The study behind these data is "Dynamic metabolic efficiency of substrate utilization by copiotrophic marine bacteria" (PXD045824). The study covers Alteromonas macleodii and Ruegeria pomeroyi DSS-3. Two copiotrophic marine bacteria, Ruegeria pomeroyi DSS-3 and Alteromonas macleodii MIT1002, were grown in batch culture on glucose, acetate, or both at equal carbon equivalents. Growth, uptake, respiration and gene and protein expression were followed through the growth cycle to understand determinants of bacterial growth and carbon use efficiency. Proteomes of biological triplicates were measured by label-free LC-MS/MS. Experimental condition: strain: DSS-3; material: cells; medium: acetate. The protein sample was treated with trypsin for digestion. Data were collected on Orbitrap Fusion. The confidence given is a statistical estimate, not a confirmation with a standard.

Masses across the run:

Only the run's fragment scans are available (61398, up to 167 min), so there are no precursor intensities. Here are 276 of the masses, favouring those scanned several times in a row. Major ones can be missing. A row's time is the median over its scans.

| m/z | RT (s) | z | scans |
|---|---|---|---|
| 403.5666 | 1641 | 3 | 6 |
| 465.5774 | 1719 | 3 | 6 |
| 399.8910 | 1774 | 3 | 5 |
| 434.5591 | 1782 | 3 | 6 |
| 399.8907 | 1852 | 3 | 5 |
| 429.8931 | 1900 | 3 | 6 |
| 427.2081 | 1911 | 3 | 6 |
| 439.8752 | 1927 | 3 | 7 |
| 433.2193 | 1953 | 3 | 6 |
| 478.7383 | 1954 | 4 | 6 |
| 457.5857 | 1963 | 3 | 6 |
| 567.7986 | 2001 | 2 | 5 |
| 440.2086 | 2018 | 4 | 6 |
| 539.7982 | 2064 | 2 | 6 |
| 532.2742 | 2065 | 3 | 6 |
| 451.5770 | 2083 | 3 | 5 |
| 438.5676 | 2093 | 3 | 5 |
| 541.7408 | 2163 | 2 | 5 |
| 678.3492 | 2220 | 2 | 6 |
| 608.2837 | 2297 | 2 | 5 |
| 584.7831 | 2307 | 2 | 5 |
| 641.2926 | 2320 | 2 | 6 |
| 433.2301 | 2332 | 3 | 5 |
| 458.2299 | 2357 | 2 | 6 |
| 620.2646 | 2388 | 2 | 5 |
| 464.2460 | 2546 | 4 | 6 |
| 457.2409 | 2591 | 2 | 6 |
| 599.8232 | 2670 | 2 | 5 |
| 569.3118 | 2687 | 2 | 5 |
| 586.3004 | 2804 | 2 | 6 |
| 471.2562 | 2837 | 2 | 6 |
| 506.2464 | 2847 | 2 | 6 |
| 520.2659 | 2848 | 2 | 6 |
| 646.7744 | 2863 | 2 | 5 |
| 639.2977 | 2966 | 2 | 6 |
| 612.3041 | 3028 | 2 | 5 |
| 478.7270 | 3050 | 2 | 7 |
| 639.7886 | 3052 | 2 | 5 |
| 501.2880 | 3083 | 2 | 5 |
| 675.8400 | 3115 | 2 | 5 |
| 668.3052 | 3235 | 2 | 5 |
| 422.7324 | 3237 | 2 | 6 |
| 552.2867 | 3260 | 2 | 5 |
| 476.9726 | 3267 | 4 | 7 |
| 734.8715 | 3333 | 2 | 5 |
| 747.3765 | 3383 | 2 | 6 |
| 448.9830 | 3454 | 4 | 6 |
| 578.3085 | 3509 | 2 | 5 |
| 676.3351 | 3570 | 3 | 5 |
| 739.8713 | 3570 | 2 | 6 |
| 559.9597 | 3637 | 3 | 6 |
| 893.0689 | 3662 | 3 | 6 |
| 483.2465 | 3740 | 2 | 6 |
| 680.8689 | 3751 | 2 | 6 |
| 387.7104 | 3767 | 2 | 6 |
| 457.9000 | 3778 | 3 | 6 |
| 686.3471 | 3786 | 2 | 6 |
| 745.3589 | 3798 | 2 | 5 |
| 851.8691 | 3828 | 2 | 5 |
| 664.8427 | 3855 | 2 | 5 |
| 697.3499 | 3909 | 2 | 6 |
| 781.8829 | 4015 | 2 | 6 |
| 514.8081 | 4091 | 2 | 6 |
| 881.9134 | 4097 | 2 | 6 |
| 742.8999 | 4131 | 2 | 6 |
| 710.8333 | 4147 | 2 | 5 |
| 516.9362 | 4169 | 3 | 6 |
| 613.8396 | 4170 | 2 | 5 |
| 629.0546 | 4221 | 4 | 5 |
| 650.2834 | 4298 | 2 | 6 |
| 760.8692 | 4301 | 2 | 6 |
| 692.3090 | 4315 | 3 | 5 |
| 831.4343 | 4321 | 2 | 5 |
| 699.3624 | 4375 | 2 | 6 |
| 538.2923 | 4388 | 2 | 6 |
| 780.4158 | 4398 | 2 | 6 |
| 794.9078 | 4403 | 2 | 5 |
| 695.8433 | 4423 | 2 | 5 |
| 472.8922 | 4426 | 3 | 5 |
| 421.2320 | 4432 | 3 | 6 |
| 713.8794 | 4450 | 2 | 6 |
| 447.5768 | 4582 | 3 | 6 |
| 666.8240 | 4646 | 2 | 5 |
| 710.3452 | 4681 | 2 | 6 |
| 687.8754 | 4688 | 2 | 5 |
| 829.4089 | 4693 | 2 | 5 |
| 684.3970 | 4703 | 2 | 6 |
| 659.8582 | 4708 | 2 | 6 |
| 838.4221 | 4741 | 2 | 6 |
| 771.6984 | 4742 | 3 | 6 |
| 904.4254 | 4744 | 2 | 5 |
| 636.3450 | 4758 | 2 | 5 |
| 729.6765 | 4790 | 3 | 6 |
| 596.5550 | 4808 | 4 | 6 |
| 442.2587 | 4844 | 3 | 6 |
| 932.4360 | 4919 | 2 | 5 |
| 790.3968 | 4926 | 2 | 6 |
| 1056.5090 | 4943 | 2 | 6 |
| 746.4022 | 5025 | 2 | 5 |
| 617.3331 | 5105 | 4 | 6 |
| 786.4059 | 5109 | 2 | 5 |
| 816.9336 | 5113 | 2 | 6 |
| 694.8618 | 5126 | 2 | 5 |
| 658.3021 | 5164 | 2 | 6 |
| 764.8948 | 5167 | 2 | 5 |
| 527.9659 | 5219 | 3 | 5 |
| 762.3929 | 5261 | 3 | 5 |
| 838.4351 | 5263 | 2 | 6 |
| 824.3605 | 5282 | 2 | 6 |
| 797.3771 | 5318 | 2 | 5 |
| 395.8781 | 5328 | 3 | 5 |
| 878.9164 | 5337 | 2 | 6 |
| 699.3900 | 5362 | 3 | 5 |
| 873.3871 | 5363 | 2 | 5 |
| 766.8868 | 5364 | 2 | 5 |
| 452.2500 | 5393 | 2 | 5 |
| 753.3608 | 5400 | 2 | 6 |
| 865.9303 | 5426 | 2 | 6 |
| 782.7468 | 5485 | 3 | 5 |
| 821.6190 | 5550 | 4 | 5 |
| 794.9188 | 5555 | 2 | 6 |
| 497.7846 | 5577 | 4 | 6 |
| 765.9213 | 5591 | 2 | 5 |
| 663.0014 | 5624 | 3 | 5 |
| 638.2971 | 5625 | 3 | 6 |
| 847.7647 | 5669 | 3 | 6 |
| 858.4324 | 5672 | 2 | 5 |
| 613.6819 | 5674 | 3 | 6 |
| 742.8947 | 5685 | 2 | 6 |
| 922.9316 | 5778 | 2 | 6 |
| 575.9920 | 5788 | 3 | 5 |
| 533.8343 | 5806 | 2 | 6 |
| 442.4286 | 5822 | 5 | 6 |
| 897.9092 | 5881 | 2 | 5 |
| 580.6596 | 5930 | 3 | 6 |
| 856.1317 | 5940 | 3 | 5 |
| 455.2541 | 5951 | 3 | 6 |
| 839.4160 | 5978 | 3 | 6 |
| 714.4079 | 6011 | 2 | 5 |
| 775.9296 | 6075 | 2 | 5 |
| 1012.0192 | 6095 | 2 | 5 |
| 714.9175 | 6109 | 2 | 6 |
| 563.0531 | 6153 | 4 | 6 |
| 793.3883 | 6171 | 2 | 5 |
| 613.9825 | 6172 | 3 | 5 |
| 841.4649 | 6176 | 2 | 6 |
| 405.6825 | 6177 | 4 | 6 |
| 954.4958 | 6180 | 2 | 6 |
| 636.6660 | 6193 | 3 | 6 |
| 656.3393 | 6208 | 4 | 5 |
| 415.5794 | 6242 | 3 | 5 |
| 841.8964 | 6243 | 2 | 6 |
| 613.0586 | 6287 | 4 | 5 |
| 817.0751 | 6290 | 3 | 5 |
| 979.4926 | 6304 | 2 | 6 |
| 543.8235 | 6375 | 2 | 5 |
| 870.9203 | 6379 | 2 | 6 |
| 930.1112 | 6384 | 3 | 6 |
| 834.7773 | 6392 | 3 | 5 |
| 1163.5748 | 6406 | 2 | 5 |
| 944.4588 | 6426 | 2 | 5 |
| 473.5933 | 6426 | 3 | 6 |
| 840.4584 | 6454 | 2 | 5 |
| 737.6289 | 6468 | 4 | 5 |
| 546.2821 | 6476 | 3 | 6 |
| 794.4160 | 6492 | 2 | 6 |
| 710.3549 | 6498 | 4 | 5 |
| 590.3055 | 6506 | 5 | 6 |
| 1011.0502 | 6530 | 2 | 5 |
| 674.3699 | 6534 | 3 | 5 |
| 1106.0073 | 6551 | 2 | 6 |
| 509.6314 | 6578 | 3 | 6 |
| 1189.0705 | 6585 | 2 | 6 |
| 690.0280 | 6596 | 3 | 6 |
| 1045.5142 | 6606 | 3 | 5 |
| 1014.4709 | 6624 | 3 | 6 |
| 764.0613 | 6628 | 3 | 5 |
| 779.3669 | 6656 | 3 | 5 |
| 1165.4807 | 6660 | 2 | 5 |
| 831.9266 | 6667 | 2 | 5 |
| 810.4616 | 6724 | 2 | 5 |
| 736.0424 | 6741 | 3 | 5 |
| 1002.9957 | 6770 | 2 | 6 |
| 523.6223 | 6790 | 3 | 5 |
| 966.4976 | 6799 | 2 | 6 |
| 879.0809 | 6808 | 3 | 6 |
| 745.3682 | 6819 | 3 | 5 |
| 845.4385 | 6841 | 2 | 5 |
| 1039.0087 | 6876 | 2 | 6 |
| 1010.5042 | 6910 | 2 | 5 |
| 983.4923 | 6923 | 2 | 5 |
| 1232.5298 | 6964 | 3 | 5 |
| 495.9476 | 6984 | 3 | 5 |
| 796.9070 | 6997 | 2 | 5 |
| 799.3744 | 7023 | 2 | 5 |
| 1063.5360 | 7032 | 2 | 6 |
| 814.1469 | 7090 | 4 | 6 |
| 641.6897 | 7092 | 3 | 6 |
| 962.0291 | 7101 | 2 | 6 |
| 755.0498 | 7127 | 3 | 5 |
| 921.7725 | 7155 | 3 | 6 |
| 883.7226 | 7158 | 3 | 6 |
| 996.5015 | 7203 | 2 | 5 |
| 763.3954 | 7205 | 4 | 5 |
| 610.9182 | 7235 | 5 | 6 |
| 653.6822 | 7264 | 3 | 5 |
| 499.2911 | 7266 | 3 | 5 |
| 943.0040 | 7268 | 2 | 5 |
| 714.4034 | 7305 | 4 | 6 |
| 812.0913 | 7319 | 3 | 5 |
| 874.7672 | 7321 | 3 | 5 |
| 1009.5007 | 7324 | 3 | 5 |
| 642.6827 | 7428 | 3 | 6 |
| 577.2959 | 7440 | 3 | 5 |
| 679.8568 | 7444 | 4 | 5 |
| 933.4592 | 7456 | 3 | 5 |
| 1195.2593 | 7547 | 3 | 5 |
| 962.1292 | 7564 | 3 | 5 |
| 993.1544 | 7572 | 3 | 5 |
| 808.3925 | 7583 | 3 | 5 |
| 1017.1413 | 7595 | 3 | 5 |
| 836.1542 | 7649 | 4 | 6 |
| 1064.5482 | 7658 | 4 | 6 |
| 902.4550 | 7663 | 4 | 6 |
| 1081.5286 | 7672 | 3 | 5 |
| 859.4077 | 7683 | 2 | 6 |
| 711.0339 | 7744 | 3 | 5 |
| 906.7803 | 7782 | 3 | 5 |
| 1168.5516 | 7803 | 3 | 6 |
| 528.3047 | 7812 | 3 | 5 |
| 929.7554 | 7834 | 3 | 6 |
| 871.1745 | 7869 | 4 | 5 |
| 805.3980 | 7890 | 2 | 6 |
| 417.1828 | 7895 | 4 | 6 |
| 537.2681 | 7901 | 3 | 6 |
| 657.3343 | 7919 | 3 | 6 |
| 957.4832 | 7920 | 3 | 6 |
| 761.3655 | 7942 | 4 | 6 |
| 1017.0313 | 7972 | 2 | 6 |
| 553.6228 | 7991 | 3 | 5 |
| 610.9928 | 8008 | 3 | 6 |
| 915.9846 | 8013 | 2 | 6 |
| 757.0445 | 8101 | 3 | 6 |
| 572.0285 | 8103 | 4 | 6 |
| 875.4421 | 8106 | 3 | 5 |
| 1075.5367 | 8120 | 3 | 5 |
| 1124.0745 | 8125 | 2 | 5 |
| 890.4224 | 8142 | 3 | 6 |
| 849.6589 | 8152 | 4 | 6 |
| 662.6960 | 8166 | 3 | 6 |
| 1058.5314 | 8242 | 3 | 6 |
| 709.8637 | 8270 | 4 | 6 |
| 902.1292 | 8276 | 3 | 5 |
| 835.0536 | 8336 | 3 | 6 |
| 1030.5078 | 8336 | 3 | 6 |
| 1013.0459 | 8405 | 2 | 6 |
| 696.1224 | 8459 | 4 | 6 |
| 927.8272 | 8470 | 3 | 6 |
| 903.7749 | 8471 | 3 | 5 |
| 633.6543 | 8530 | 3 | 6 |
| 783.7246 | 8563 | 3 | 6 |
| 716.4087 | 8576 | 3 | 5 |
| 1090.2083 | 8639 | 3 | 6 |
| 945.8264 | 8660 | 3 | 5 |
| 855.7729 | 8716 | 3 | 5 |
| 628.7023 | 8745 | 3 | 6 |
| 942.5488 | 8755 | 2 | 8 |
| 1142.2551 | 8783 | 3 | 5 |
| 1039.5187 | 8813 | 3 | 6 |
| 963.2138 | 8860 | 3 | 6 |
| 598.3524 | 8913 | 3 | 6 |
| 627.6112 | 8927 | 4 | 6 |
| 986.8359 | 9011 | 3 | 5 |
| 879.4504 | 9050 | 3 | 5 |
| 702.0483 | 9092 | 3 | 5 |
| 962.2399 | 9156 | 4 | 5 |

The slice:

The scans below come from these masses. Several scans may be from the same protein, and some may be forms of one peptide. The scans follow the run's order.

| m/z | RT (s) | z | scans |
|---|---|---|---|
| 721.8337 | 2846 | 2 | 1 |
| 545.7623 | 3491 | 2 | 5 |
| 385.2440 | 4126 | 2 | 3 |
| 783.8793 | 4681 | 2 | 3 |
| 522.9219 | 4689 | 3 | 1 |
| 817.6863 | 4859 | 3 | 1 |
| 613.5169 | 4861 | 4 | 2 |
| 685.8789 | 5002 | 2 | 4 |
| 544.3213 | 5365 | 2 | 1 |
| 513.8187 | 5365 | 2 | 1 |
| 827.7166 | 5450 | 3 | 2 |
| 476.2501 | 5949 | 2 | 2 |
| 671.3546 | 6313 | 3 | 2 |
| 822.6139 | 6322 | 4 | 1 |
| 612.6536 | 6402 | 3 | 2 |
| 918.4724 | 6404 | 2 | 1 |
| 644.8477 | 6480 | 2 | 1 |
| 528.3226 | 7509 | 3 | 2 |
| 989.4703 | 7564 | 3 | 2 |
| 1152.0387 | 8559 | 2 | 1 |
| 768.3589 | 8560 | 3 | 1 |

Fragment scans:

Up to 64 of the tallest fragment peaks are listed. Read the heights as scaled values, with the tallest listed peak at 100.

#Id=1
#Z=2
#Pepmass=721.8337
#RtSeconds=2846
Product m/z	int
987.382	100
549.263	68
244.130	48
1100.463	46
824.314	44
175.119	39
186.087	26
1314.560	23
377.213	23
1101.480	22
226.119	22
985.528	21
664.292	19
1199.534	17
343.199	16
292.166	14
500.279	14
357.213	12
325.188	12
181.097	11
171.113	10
Assignment: KDVLYC[Carbamidomethyl]DGDTTR (prob. 99%)
Protein: Isoleucine--tRNA ligase (ileS, Q5LNR7)
Fragment assignments:
mz,ion
175.119,y1
377.213,y3
549.263,y5
664.292,y6
824.314,y7
987.382,y8
1100.463,y9
1199.534,y10
1314.560,y11
244.130,b2
343.199,b3
226.119,b2-H2O
325.188,b3-H2O

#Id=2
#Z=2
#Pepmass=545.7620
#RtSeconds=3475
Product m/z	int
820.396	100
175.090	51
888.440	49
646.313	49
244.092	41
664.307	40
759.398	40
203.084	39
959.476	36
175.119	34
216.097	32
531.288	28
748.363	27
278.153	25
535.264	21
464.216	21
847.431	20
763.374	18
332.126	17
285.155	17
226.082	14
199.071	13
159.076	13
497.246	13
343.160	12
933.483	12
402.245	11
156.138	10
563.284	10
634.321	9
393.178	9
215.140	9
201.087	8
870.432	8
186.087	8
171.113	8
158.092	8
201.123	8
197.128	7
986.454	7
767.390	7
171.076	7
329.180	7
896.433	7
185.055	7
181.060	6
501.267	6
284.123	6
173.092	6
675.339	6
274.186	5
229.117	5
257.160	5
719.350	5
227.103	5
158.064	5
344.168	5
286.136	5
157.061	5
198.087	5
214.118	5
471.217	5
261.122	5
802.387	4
Assignment: MAELDEQVR (prob. 99%)
Protein: Isoleucine--tRNA ligase (ileS, Q5LNR7)
Fragment assignments:
mz,ion
175.119,y1
274.186,y2
402.245,y3
531.288,y4
646.313,y5
759.398,y6
888.440,y7
959.476,y8
203.084,b2
332.126,b3
158.092,y1-NH3
257.160,y2-NH3
870.432,y7-H2O
175.090,a2
Apparently also in the isolation window: NEVNAVADMK (2+), giving b2 244.092, y2 278.153, b3 343.160, y3 393.178, y4 464.216, y5 563.284, y6 634.321, y7 748.363, y8 847.431

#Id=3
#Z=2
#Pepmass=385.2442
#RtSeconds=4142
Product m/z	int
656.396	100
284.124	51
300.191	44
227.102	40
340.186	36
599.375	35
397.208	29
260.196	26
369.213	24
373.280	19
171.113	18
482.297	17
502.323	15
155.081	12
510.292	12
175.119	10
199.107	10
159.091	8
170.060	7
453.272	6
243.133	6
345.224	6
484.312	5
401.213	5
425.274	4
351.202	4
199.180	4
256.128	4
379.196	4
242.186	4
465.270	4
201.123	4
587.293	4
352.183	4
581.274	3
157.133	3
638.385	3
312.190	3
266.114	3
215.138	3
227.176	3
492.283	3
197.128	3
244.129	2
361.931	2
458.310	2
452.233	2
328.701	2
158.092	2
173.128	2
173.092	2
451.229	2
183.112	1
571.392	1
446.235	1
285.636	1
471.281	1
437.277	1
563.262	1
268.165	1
Assignment: IGPEILK (prob. 99%)
Protein: Isoleucine--tRNA ligase (ileS, Q5LNR7)
Fragment assignments:
mz,ion
260.196,y2
373.280,y3
502.323,y4
599.375,y5
300.191,y5^2
656.396,y6
328.701,y6^2
171.113,b2
268.165,b3
397.208,b4
510.292,b5
242.186,y2-H2O
484.312,y4-H2O
638.385,y6-H2O
379.196,b4-H2O
492.283,b5-H2O
369.213,a4
482.297,a5
155.081,internal-GP
199.107,internal-PE-CO
199.180,internal-IL-CO
215.138,internal-EI-CO
227.102,internal-PE
227.176,internal-IL
243.133,internal-EI
266.114,internal-GPE-H2O
284.124,internal-GPE
340.186,internal-PEI
453.272,internal-PEIL

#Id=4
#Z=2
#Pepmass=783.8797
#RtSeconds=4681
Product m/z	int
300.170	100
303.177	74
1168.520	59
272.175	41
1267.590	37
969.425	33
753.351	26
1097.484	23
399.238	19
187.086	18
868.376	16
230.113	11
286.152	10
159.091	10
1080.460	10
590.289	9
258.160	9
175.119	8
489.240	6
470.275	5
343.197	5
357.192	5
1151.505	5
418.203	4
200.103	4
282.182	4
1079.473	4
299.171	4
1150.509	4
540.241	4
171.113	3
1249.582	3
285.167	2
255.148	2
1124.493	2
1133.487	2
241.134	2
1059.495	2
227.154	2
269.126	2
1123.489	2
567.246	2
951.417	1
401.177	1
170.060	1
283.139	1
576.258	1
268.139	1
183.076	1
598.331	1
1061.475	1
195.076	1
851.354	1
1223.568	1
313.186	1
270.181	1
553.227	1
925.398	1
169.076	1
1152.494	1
Assignment: LWVAQTDYTADQR (prob. 98%)
Protein: Isoleucine--tRNA ligase (ileS, Q5LNR7)
Fragment assignments:
mz,ion
175.119,y1
303.177,y2
418.203,y3
489.240,y4
590.289,y5
753.351,y6
868.376,y7
969.425,y8
1097.484,y9
1168.520,y10
1267.590,y11
300.170,b2
399.238,b3
470.275,b4
598.331,b5
285.167,y2-H2O
286.152,y2-NH3
401.177,y3-NH3
851.354,y7-NH3
951.417,y8-H2O
1079.473,y9-H2O
1080.460,y9-NH3
540.241,y9-H2O^2
1150.509,y10-H2O
1151.505,y10-NH3
1249.582,y11-H2O
272.175,a2
171.113,internal-VA
200.103,internal-AQ
230.113,internal-QT
299.171,internal-VAQ
357.192,internal-WVA
159.091,W immonium

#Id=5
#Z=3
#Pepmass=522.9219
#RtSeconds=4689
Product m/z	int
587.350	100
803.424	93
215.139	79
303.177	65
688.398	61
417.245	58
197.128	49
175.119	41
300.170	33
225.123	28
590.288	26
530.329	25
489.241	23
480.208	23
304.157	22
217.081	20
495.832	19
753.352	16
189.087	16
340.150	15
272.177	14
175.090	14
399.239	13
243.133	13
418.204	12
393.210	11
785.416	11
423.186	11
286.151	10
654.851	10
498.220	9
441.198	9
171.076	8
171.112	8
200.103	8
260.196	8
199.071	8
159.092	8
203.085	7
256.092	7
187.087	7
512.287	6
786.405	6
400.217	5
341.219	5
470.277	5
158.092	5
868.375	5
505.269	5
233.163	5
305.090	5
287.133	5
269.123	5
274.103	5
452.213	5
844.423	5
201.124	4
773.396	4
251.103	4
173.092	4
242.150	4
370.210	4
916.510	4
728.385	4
The same neutral mass as scan 4, in a different charge state and at about the same time. The peaks in common include scan 4's b4, y1, y2, y3, y4, y5, y6 and y7.
Assignment: LWVAQTDYTADQR (prob. 99%)
Protein: Isoleucine--tRNA ligase (ileS, Q5LNR7)
Fragment assignments:
mz,ion
175.119,y1
303.177,y2
418.204,y3
489.241,y4
590.288,y5
753.352,y6
868.375,y7
300.170,b2
399.239,b3
470.277,b4
158.092,y1-NH3
286.151,y2-NH3
287.133,y5-NH3^2
272.177,a2
400.217,internal-VAQT
159.092,W immonium

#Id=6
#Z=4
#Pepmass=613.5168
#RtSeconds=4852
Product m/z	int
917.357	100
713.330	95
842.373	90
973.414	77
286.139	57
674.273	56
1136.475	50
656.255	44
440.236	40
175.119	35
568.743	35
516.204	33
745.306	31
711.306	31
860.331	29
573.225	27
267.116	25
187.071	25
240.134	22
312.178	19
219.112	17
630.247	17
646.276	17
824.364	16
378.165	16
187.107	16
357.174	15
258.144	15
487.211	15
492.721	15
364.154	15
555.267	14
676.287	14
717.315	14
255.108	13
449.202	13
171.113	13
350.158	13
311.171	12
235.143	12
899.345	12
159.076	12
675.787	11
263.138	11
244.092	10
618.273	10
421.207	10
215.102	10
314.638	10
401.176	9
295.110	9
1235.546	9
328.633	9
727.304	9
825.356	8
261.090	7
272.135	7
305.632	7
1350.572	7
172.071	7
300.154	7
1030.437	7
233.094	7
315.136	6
Assignment: DREDGTADGIADVYMEGTDQHR (prob. 99%)
Protein: Isoleucine--tRNA ligase (ileS, Q5LNR7)
Fragment assignments:
mz,ion
175.119,y1
312.178,y2
440.236,y3
555.267,y4
713.330,y6
357.174,y6^2
842.373,y7
973.414,y8
487.211,y8^2
1136.475,y9
568.743,y9^2
1235.546,y10
618.273,y10^2
1350.572,y11
675.787,y11^2
711.306,y12^2
727.304,y20^3
272.135,b2
401.176,b3
516.204,b4
573.225,b5
674.273,b6
745.306,b7
860.331,b8
917.357,b9
1030.437,b10
824.364,y7-H2O
825.356,y7-NH3
255.108,b2-NH3
656.255,b6-H2O
328.633,b6-H2O^2
364.154,b7-H2O^2
899.345,b9-H2O
646.276,a6
717.315,a7
159.076,internal-GT
171.113,internal-GI
187.071,internal-AD
187.107,internal-DV-CO
215.102,internal-DV
233.094,internal-ME-CO
235.143,internal-VY-CO
244.092,internal-DQ
261.090,internal-ME
263.138,internal-VY
267.116,internal-YM-CO
286.139,internal-DGI
295.110,internal-YM
300.154,internal-IAD
378.165,internal-DVY
449.202,internal-ADVY
676.287,y11^2 13C

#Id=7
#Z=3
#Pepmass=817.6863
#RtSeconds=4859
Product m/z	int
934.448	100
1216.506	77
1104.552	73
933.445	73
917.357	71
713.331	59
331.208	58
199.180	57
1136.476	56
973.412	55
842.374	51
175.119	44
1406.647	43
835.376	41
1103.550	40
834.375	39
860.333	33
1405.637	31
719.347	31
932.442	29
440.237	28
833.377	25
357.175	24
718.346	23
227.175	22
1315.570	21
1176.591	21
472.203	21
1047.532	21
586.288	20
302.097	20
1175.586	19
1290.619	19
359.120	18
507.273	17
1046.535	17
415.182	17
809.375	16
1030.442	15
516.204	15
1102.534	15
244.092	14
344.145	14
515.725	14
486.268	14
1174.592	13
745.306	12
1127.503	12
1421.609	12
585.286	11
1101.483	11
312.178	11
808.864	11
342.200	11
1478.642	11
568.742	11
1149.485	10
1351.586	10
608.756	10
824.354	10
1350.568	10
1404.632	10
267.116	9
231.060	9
Same neutral mass as scan 6, in a different charge state and at about the same time. Shared peaks include scan 6's y2, y3, y6, y7, y8, y9, y9^2 and y11.
Assignment: DREDGTADGIADVYMEGTDQHR (prob. 90%); or DRADGTEDGIADVYMEGTDQHR (prob. 5%)
Protein: Isoleucine--tRNA ligase (ileS, Q5LNR7)
Fragment assignments for the first candidate:
mz,ion
175.119,y1
312.178,y2
440.237,y3
713.331,y6
842.374,y7
973.412,y8
1136.476,y9
568.742,y9^2
1350.568,y11
1421.609,y12
516.204,b4
745.306,b7
860.333,b8
917.357,b9
1030.442,b10
515.725,b10^2
1101.483,b11
1216.506,b12
608.756,b12^2
1315.570,b13
1478.642,b14
244.092,internal-ADG
302.097,internal-EDG
357.175,internal-ADGI

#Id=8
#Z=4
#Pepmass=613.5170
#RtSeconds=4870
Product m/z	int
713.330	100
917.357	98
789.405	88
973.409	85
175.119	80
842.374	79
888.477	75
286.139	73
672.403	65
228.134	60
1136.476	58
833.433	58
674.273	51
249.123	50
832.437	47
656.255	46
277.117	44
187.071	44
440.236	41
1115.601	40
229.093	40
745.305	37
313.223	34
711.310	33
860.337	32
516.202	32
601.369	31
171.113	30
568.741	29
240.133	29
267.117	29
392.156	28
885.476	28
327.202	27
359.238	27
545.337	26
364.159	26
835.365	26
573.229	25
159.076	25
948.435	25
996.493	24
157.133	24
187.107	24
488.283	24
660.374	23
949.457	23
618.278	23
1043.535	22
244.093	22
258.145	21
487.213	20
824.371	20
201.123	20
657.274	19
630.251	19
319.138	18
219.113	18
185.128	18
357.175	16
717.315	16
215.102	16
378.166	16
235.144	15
Same precursor as scan 6 and at about the same time. Recurring here: that scan's y6, y7, y8, y8^2, y9, y9^2, y10^2 and y12^2.
Assignment: DREDGTADGIADVYMEGTDQHR (prob. 99%)
Protein: Isoleucine--tRNA ligase (ileS, Q5LNR7)
Fragment assignments:
mz,ion
175.119,y1
440.236,y3
713.330,y6
842.374,y7
973.409,y8
487.213,y8^2
1136.476,y9
568.741,y9^2
618.278,y10^2
711.310,y12^2
516.202,b4
573.229,b5
674.273,b6
745.305,b7
860.337,b8
917.357,b9
824.371,y7-H2O
656.255,b6-H2O
364.159,b7-H2O^2
717.315,a7
244.093,internal-ADG
286.139,internal-DGI
357.175,internal-ADGI
378.166,internal-DVY
Apparently also in the isolation window: GGNYC[Carbamidomethyl]ALEALR (2+), giving b3 229.093, y3 359.238, b4 392.156, y4 488.283, y5 601.369, y6 672.403, y7 832.437

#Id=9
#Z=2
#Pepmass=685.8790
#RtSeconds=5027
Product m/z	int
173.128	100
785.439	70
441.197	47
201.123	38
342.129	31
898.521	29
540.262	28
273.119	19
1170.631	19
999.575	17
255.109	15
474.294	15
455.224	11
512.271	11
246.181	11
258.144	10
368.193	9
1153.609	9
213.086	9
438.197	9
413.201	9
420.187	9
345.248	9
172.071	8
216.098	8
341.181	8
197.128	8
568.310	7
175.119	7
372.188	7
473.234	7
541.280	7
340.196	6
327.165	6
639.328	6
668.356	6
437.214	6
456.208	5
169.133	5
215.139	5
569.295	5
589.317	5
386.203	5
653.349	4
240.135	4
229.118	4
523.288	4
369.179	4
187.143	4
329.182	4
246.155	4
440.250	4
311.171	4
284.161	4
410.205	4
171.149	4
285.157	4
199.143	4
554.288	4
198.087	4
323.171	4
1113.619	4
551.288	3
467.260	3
Assignment: SLGNTIVPDEVVK (prob. 99%)
Protein: Isoleucine--tRNA ligase (ileS, Q5LNR7)
Fragment assignments:
mz,ion
246.181,y2
345.248,y3
474.294,y4
589.317,y5
785.439,y7
898.521,y8
999.575,y9
1113.619,y10
1170.631,y11
201.123,b2
258.144,b3
372.188,b4
473.234,b5
1153.609,y11-NH3
240.135,b3-H2O
455.224,b5-H2O
456.208,b5-NH3
568.310,b6-H2O
569.295,b6-NH3
668.356,b7-NH3
173.128,a2
169.133,internal-VP-CO
171.149,internal-VV-CO
172.071,internal-GN
187.143,internal-TI-CO
197.128,internal-VP
198.087,internal-NT-H2O
199.143,internal-VV
213.086,internal-PD
215.139,internal-TI
216.098,internal-NT
229.118,internal-EV
255.109,internal-GNT-H2O
273.119,internal-GNT
285.157,internal-LGN
311.171,internal-NTI-H2O
329.182,internal-NTI
342.129,internal-PDE
386.203,internal-LGNT
441.197,internal-VPDE
540.262,internal-PDEVV

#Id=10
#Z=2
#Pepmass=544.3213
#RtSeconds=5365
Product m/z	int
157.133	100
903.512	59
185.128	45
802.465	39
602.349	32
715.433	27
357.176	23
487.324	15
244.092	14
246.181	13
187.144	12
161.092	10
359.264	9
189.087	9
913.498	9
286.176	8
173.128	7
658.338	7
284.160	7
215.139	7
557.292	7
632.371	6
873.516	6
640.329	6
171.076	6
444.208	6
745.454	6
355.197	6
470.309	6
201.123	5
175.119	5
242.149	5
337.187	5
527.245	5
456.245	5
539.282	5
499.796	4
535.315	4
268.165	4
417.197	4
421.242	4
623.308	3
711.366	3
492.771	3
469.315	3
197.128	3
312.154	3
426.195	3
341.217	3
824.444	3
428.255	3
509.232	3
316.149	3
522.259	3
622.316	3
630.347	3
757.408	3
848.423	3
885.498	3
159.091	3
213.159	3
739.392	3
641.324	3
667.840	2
Assignment: ALTSIDQLVK (prob. 99%)
Protein: Isoleucine--tRNA ligase (ileS, Q5LNR7)
Fragment assignments:
mz,ion
246.181,y2
359.264,y3
487.324,y4
602.349,y5
715.433,y6
802.465,y7
903.512,y8
185.128,b2
286.176,b3
469.315,y4-H2O
885.498,y8-H2O
499.796,y9-H2O^2
268.165,b3-H2O
355.197,b4-H2O
711.366,b7-H2O
824.444,b8-H2O
157.133,a2
535.315,precursor-H2O^2
161.092,internal-TS-CO
171.076,internal-TS-H2O
173.128,internal-SI-CO
187.144,internal-LT-CO
189.087,internal-TS
197.128,internal-LT-H2O
201.123,internal-SI
213.159,internal-LV
215.139,internal-LT
242.149,internal-QL
244.092,internal-DQ
316.149,internal-SID
341.217,internal-QLV
357.176,internal-IDQ
417.197,internal-TSID
444.208,internal-SIDQ
456.245,internal-DQLV

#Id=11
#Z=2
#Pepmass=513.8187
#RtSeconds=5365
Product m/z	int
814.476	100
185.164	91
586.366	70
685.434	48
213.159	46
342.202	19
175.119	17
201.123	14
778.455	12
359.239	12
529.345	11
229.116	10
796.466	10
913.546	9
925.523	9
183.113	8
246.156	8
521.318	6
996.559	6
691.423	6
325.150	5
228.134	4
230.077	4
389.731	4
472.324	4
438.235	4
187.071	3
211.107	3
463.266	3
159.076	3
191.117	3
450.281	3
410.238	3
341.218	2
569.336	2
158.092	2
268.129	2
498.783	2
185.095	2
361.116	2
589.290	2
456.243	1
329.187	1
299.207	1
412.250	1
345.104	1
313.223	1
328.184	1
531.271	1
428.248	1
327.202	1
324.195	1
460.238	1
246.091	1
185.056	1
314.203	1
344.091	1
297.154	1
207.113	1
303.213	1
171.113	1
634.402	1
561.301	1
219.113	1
Assignment: LVEVGGLLAR (prob. 99%)
Protein: Isoleucine--tRNA ligase (ileS, Q5LNR7)
Fragment assignments:
mz,ion
175.119,y1
246.156,y2
359.239,y3
472.324,y4
529.345,y5
586.366,y6
685.434,y7
814.476,y8
913.546,y9
213.159,b2
342.202,b3
158.092,y1-NH3
569.336,y6-NH3
796.466,y8-H2O
324.195,b3-H2O
185.164,a2
171.113,internal-GL
201.123,internal-VE-CO
211.107,internal-VE-H2O
228.134,internal-GGL
229.116,internal-VE
327.202,internal-VGGL
328.184,internal-VEV
341.218,internal-GGLL

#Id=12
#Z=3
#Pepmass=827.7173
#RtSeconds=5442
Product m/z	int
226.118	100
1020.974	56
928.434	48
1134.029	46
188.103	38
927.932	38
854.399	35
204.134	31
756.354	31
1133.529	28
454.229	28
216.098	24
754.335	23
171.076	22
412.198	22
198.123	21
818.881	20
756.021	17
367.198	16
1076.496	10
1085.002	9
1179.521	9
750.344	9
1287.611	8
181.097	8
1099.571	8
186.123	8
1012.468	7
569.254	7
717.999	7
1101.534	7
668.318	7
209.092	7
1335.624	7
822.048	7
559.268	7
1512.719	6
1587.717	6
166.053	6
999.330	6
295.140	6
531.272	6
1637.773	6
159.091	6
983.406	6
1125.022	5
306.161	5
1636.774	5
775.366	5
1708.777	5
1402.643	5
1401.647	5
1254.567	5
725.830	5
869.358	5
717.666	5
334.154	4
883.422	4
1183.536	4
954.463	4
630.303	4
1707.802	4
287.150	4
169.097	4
Assignment: NTPQWFASVDRPVNDGQDSYGK (prob. 99%)
Protein: Isoleucine--tRNA ligase (ileS, Q5LNR7)
Fragment assignments:
mz,ion
204.134,y2
367.198,y3
454.229,y4
569.254,y5
754.335,y7
869.358,y8
983.406,y9
1179.521,y11
1335.624,y12
668.318,y12^2
725.830,y13^2
775.366,y14^2
818.881,y15^2
1707.802,y16
854.399,y16^2
927.932,y17^2
1020.974,y18^2
1085.002,y19^2
1133.529,y20^2
756.021,y20^3
216.098,b2
186.123,y2-H2O
1012.468,y18-NH3^2
1076.496,y19-NH3^2
1125.022,y20-NH3^2
295.140,b3-H2O
188.103,a2
822.048,precursor-NH3^3
198.123,internal-PQ-CO
226.118,internal-PQ
306.161,internal-WF-CO
334.154,internal-WF
412.198,internal-PQW
559.268,internal-PQWF
630.303,internal-PQWFA
159.091,W immonium
756.354,y20^3 13C
928.434,y17^2 13C
1134.029,y20^2 13C

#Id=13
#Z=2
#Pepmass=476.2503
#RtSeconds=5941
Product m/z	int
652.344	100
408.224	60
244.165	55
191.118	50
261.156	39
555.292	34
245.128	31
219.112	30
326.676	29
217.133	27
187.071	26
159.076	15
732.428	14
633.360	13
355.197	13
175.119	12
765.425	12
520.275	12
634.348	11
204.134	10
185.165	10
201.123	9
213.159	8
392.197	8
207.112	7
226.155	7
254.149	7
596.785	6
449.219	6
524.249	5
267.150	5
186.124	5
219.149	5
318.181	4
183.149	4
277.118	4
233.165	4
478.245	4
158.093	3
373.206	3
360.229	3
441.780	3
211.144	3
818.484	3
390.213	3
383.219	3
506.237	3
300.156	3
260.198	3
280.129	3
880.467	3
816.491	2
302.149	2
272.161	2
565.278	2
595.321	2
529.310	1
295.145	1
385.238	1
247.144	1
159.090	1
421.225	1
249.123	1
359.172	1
Assignment: ADLPFFGGK (prob. 99%)
Protein: Isoleucine--tRNA ligase (ileS, Q5LNR7)
Fragment assignments:
mz,ion
204.134,y2
261.156,y3
408.224,y4
555.292,y5
652.344,y6
326.676,y6^2
765.425,y7
383.219,y7^2
187.071,b2
300.156,b3
186.124,y2-H2O
390.213,y4-H2O
159.076,a2
272.161,a3
183.149,internal-LP-CO
211.144,internal-LP
217.133,internal-PF-CO
245.128,internal-PF
267.150,internal-FF-CO
295.145,internal-FF
392.197,internal-PFF
449.219,internal-PFFG
506.237,internal-PFFGG
Apparently also in the isolation window: AFVLFEPK (2+), giving b2 219.112, y2 244.165, b3 318.181, y3 373.206, y4 520.275, y5 633.360, y6 732.428

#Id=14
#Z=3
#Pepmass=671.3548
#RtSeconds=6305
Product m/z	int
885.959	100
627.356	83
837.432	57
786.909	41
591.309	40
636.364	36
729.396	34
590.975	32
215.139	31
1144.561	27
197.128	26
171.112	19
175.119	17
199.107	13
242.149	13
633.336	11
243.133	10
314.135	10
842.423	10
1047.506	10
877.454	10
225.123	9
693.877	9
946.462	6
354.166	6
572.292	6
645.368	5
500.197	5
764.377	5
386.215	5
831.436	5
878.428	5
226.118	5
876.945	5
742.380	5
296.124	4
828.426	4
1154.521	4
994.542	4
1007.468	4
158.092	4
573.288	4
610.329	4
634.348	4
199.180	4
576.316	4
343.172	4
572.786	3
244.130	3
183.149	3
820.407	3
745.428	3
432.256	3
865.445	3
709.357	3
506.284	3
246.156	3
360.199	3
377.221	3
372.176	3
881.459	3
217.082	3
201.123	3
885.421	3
Assignment: GALPTDADFLLRDPAVNAR (prob. 99%)
Protein: Isoleucine--tRNA ligase (ileS, Q5LNR7)
Fragment assignments:
mz,ion
175.119,y1
246.156,y2
360.199,y3
627.356,y6
742.380,y7
506.284,y9^2
636.364,y11^2
693.877,y12^2
729.396,y13^2
786.909,y14^2
837.432,y15^2
885.959,y16^2
590.975,y16^3
242.149,b3
158.092,y1-NH3
343.172,y3-NH3
610.329,y6-NH3
881.459,y8-NH3
994.542,y9-NH3
828.426,y15-H2O^2
877.454,y16-NH3^2
171.112,internal-AV
199.107,internal-PT
217.082,internal-TD
296.124,internal-PTD-H2O
314.135,internal-PTD
500.197,internal-PTDAD
591.309,y16^3 13C
Apparently also in the isolation window: EIELEDKFENMGAQMVK (3+), giving b2 243.133, b3 372.176, y3 377.221, y5 576.316, y6 633.336, y7 764.377, y9 1007.468

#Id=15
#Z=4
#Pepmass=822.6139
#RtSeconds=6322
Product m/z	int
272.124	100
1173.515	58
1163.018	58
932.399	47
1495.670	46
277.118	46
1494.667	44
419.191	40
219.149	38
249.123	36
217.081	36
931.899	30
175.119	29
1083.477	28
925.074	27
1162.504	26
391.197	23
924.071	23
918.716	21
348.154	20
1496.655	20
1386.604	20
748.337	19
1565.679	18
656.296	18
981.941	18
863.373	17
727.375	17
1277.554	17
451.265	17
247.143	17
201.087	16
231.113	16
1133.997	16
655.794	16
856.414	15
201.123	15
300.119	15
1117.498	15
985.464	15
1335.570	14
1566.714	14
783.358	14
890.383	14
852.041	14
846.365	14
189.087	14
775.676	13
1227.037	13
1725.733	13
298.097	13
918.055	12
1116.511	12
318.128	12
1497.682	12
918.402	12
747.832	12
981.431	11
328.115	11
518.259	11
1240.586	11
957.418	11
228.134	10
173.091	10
Assignment: AAEFVTDTEGTGFVHC[Carbamidomethyl]APSHGMEEFELYR (prob. 99%)
Protein: Isoleucine--tRNA ligase (ileS, Q5LNR7)
Fragment assignments:
mz,ion
175.119,y1
451.265,y3
727.375,y5
856.414,y6
985.464,y7
1116.511,y8
1173.515,y9
655.794,y10^2
1494.667,y12
747.832,y12^2
783.358,y13^2
1725.733,y14
863.373,y14^2
931.899,y15^2
981.431,y16^2
1083.477,y18^2
1133.997,y19^2
1162.504,y20^2
1227.037,y21^2
1277.554,y22^2
852.041,y22^3
890.383,y23^3
924.071,y24^3
272.124,b3
419.191,b4
518.259,b5
391.197,a4
173.091,internal-AE-CO
189.087,internal-TD-CO
201.087,internal-AE
201.123,internal-VT
217.081,internal-TD
219.149,internal-FV-CO
247.143,internal-FV
249.123,internal-EF-CO
277.118,internal-EF
298.097,internal-HC[Carbamidomethyl]
300.119,internal-TDT-H2O
318.128,internal-TDT
348.154,internal-AEF
656.296,y10^2 13C
748.337,y12^2 13C
932.399,y15^2 13C
981.941,y16^2 13C
1495.670,y12 13C

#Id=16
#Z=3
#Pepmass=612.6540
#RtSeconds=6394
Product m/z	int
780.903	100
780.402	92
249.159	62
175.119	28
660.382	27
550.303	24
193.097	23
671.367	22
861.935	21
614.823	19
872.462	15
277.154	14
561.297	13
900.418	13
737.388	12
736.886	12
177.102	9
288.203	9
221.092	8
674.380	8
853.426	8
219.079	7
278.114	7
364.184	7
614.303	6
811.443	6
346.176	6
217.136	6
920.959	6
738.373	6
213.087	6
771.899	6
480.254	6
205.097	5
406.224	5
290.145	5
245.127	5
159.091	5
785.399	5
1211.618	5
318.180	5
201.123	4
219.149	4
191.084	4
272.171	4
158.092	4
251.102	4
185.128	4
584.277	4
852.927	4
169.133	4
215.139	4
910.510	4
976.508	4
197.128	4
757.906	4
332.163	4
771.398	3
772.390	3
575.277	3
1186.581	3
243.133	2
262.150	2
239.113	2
Assignment: LYSMIEARPDWVLSR (prob. 99%)
Protein: Isoleucine--tRNA ligase (ileS, Q5LNR7)
Fragment assignments:
mz,ion
175.119,y1
262.150,y2
660.382,y5
872.462,y7
550.303,y9^2
614.823,y10^2
671.367,y11^2
736.886,y12^2
780.402,y13^2
861.935,y14^2
277.154,b2
364.184,b3
158.092,y1-NH3
245.127,y2-NH3
1211.618,y10-NH3
771.398,y13-H2O^2
852.927,y14-H2O^2
853.426,y14-NH3^2
346.176,b3-H2O
249.159,a2
191.084,internal-SM-CO
201.123,internal-LS
213.087,internal-PD
215.139,internal-IE-CO
219.079,internal-SM
243.133,internal-IE
251.102,internal-YS
332.163,internal-SMI
159.091,W immonium
737.388,y12^2 13C
771.899,y13-H2O^2 13C
780.903,y13^2 13C
Apparently also in the isolation window: GYGFIAPDDGGKDVFVHISAVER (4+), giving b2 221.092, b3 278.114, y5 561.297, y6 674.380, y7 811.443, y8 910.510

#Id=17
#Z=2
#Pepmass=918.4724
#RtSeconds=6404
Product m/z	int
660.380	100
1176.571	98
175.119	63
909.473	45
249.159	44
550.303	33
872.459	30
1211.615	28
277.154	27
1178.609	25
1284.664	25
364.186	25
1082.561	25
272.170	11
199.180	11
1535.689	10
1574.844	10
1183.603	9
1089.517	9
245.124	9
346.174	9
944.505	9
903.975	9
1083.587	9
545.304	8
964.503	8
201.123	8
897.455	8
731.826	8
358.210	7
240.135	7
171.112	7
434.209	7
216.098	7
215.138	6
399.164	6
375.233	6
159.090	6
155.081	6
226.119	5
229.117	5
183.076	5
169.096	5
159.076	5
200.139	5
The same neutral mass as scan 16, in a different charge state and at about the same time. Recurring here: scan 16's b2, b3, y1, y5, y7 and y9^2.
Assignment: LYSMIEARPDWVLSR (prob. 99%)
Protein: Isoleucine--tRNA ligase (ileS, Q5LNR7)
Fragment assignments:
mz,ion
175.119,y1
375.233,y3
660.380,y5
872.459,y7
550.303,y9^2
277.154,b2
364.186,b3
1176.571,b10
245.124,y2-NH3
358.210,y3-NH3
1211.615,y10-NH3
346.174,b3-H2O
249.159,a2
909.473,precursor-H2O^2
201.123,internal-LS
399.164,internal-PDW
159.090,W immonium
Apparently also in the isolation window: GASSSYTTNFYLAAIDR (2+), giving b3 216.098, y5 545.304, y9 1082.561, y10 1183.603, y11 1284.664

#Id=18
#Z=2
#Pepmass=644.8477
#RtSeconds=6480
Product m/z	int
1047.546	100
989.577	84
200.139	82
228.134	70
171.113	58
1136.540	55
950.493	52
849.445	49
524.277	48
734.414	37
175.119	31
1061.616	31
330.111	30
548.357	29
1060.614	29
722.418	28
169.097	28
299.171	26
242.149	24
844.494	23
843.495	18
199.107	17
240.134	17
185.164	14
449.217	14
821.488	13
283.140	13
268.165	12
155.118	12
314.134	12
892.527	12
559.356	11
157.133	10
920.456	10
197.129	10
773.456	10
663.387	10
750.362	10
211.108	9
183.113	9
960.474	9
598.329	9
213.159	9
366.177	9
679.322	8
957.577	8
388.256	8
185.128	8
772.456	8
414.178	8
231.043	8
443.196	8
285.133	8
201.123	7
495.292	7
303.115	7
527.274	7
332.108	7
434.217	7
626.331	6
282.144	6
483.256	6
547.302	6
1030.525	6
Compared with scan 14, the neutral mass is about 723.36 Da lighter. Recurring here: scan 14's b3 and y1. Moved by the same mass, divided by the ion's charge: scan 14's y16^2 to 524.277 (y9^2 here).
Assignment: GALPTDADFLLR (prob. 99%)
Protein: Isoleucine--tRNA ligase (ileS, Q5LNR7)
Fragment assignments:
mz,ion
175.119,y1
548.357,y4
663.387,y5
734.414,y6
849.445,y7
950.493,y8
1047.546,y9
524.277,y9^2
242.149,b3
1030.525,y9-NH3
314.134,internal-PTD

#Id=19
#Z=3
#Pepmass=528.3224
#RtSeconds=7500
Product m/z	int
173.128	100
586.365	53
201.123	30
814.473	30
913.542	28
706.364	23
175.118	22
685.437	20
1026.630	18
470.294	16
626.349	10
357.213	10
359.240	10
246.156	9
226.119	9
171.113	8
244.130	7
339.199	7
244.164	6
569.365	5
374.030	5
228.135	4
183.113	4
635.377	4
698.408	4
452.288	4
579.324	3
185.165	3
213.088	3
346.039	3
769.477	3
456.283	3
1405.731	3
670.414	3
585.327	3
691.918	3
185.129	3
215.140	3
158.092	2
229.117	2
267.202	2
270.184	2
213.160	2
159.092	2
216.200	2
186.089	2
Compared with scan 11, the neutral mass is about 556.32 Da heavier. The peaks in common include that scan's y1, y2, y3, y6, y7, y8 and y9. Moved by the same mass: that scan's b2 to 769.477 (b7 here).
Assignment: TVIDKLVEVGGLLAR (prob. 99%)
Protein: Isoleucine--tRNA ligase (ileS, Q5LNR7)
Fragment assignments:
mz,ion
175.118,y1
246.156,y2
359.240,y3
586.365,y6
685.437,y7
814.473,y8
913.542,y9
1026.630,y10
635.377,y12^2
691.918,y13^2
201.123,b2
670.414,b6
769.477,b7
158.092,y1-NH3
183.113,b2-H2O
173.128,a2
171.113,internal-GL
185.129,internal-LA
185.165,internal-VI-CO
213.160,internal-VI
228.135,internal-GGL
229.117,internal-ID
244.130,internal-DK
357.213,internal-IDK
456.283,internal-VIDK
470.294,internal-IDKL

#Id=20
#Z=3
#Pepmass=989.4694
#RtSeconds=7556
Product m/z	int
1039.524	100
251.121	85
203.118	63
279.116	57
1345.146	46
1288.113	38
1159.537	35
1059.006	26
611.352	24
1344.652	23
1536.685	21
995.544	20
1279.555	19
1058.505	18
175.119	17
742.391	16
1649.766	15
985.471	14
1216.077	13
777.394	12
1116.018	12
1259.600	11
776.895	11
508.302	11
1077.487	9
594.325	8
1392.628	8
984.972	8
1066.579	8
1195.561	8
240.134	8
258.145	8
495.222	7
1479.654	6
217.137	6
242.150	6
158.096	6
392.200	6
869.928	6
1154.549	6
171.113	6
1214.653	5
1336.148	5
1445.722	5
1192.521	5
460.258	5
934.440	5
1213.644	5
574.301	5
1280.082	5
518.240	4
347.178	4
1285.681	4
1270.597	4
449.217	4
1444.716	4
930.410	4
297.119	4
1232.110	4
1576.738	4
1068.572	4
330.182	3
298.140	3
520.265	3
Assignment: FMLGSLSDFTEADRIEDPAEMPPLER (prob. 99%)
Protein: Isoleucine--tRNA ligase (ileS, Q5LNR7)
Fragment assignments:
mz,ion
175.119,y1
611.352,y5
742.391,y6
1039.524,y9
520.265,y9^2
1154.549,y10
776.895,y13^2
869.928,y15^2
934.440,y16^2
984.972,y17^2
1058.505,y18^2
1116.018,y19^2
1159.537,y20^2
1216.077,y21^2
1259.600,y22^2
1288.113,y23^2
1344.652,y24^2
279.116,b2
392.200,b3
449.217,b4
594.325,y5-NH3
518.240,b5-H2O
251.121,a2
171.113,internal-LG
240.134,internal-LGS-H2O
258.145,internal-LGS
298.140,internal-PAE
777.394,y13^2 13C
985.471,y17^2 13C
1059.006,y18^2 13C
1345.146,y24^2 13C
Apparently also in the isolation window: LQGGAFPGGPADFTAMC[Carbamidomethyl]AFAPYNLPHVR (3+), giving b2 242.150, y4 508.302, b6 574.301, y8 995.544, y9 1066.579, y10 1213.644, y12 1444.716

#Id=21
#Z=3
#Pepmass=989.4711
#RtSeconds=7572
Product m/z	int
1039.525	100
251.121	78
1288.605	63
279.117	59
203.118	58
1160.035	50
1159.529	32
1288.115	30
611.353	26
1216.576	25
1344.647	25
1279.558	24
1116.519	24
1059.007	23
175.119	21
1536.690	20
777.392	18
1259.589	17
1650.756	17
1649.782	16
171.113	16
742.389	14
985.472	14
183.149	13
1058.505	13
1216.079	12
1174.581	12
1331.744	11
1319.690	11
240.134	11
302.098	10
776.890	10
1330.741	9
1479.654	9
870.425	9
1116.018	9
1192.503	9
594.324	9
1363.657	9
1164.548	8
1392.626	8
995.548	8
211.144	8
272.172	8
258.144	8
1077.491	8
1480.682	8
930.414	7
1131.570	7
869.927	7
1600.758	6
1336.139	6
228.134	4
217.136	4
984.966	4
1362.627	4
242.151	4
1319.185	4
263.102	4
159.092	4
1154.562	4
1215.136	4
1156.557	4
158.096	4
Same precursor as scan 20 and at about the same time. Recurring here: that scan's y17^2, y18^2, y19^2, y20^2, y21^2, y22^2, y23^2 and y24^2.
Assignment: FMLGSLSDFTEADRIEDPAEMPPLER (prob. 99%)
Protein: Isoleucine--tRNA ligase (ileS, Q5LNR7)
Fragment assignments:
mz,ion
175.119,y1
611.353,y5
742.389,y6
1039.525,y9
1154.562,y10
776.890,y13^2
869.927,y15^2
984.966,y17^2
1058.505,y18^2
1116.018,y19^2
1159.529,y20^2
1216.079,y21^2
1259.589,y22^2
1288.115,y23^2
1344.647,y24^2
279.117,b2
594.324,y5-NH3
1649.782,y14-H2O
1650.756,y14-NH3
1336.139,y24-NH3^2
251.121,a2
171.113,internal-LG
183.149,internal-PL-CO
211.144,internal-PL
240.134,internal-LGS-H2O
258.144,internal-LGS
263.102,internal-DF
777.392,y13^2 13C
870.425,y15^2 13C
1059.007,y18^2 13C
1160.035,y20^2 13C
1216.576,y21^2 13C

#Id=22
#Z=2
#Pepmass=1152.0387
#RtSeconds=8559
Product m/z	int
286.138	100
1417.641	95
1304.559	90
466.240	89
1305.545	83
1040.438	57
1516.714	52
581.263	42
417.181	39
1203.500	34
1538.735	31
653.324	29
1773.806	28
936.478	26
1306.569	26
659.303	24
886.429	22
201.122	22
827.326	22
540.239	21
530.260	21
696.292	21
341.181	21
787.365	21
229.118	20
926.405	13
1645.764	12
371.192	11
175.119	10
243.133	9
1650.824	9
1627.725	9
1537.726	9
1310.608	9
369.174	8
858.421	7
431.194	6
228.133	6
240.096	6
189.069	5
Assignment: DLGMLEQVITYNVMDDGSFR (prob. 99%)
Protein: Isoleucine--tRNA ligase (ileS, Q5LNR7)
Fragment assignments:
mz,ion
175.119,y1
466.240,y4
581.263,y5
696.292,y6
827.326,y7
926.405,y8
1040.438,y9
1203.500,y10
1304.559,y11
1417.641,y12
1516.714,y13
1773.806,y15
229.118,b2
286.138,b3
417.181,b4
530.260,b5
659.303,b6
787.365,b7
886.429,b8
1627.725,y14-NH3
201.122,a2
189.069,internal-GM
228.133,internal-QV
243.133,internal-LE
371.192,internal-LEQ
431.194,internal-GMLE

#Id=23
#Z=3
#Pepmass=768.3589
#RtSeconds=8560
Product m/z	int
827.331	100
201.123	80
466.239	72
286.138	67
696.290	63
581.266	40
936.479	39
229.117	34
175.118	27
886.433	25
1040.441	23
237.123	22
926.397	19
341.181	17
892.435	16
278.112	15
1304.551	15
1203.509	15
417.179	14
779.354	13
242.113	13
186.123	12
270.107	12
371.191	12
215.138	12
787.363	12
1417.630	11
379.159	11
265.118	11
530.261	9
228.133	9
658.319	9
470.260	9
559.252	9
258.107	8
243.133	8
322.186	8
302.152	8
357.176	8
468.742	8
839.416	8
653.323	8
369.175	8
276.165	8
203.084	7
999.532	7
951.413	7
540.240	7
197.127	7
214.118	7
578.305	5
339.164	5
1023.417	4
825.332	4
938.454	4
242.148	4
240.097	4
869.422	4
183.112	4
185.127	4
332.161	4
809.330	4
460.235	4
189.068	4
Same neutral mass as scan 22, at another charge and at about the same time. Recurring here: scan 22's y5, y6, y7, y8, y9, y10, y11 and y12.
Assignment: DLGMLEQVITYNVMDDGSFR (prob. 99%)
Protein: Isoleucine--tRNA ligase (ileS, Q5LNR7)
Fragment assignments:
mz,ion
175.118,y1
322.186,y2
466.239,y4
581.266,y5
696.290,y6
827.331,y7
926.397,y8
1040.441,y9
1203.509,y10
1304.551,y11
1417.630,y12
229.117,b2
286.138,b3
417.179,b4
530.261,b5
787.363,b7
886.433,b8
1023.417,y9-NH3
201.123,a2
186.123,internal-NV-CO
189.068,internal-GM
197.127,internal-IT-H2O
214.118,internal-NV
215.138,internal-IT
228.133,internal-QV
237.123,internal-TY-CO
240.097,internal-EQ-H2O
243.133,internal-LE
258.107,internal-EQ
265.118,internal-TY
278.112,internal-YN
302.152,internal-LGM
339.164,internal-EQV-H2O
357.176,internal-EQV
371.191,internal-LEQ
379.159,internal-TYN
470.260,internal-LEQV

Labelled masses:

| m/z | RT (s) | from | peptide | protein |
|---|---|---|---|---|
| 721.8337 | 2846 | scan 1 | KDVLYC[Carbamidomethyl]DGDTTR | ileS |
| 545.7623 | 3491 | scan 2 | MAELDEQVR | ileS |
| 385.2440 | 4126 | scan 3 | IGPEILK | ileS |
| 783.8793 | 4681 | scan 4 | LWVAQTDYTADQR | ileS |
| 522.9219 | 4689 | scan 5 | LWVAQTDYTADQR | ileS |
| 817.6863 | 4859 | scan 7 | DREDGTADGIADVYMEGTDQHR | ileS |
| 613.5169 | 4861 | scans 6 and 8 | DREDGTADGIADVYMEGTDQHR | ileS |
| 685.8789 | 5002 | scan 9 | SLGNTIVPDEVVK | ileS |
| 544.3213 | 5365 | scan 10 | ALTSIDQLVK | ileS |
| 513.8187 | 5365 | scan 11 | LVEVGGLLAR | ileS |
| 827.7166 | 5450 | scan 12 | NTPQWFASVDRPVNDGQDSYGK | ileS |
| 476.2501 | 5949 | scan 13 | ADLPFFGGK | ileS |
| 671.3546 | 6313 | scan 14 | GALPTDADFLLRDPAVNAR | ileS |
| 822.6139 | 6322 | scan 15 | AAEFVTDTEGTGFVHC[Carbamidomethyl]APSHGMEEFELYR | ileS |
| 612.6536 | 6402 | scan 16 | LYSMIEARPDWVLSR | ileS |
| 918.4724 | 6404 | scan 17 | LYSMIEARPDWVLSR | ileS |
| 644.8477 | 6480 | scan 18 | GALPTDADFLLR | ileS |
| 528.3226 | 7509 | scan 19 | TVIDKLVEVGGLLAR | ileS |
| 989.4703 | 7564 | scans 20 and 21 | FMLGSLSDFTEADRIEDPAEMPPLER | ileS |
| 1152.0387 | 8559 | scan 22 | DLGMLEQVITYNVMDDGSFR | ileS |
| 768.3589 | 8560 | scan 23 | DLGMLEQVITYNVMDDGSFR | ileS |

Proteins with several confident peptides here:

- Scans 1, 2, 3, 4, 5, 6, 7, 8, 9, 10, 11, 12, 13, 14, 15, 16, 17, 18, 19, 20, 21, 22 and 23: 17 peptides of Isoleucine--tRNA ligase (ileS, Q5LNR7). These scans cover residues 338-395, 410-424, 445-466, 472-481, 491-505, 520-538, 593-614, 653-665, 674-693, 708-733, 739-747 and 779-790 of its 970 residues.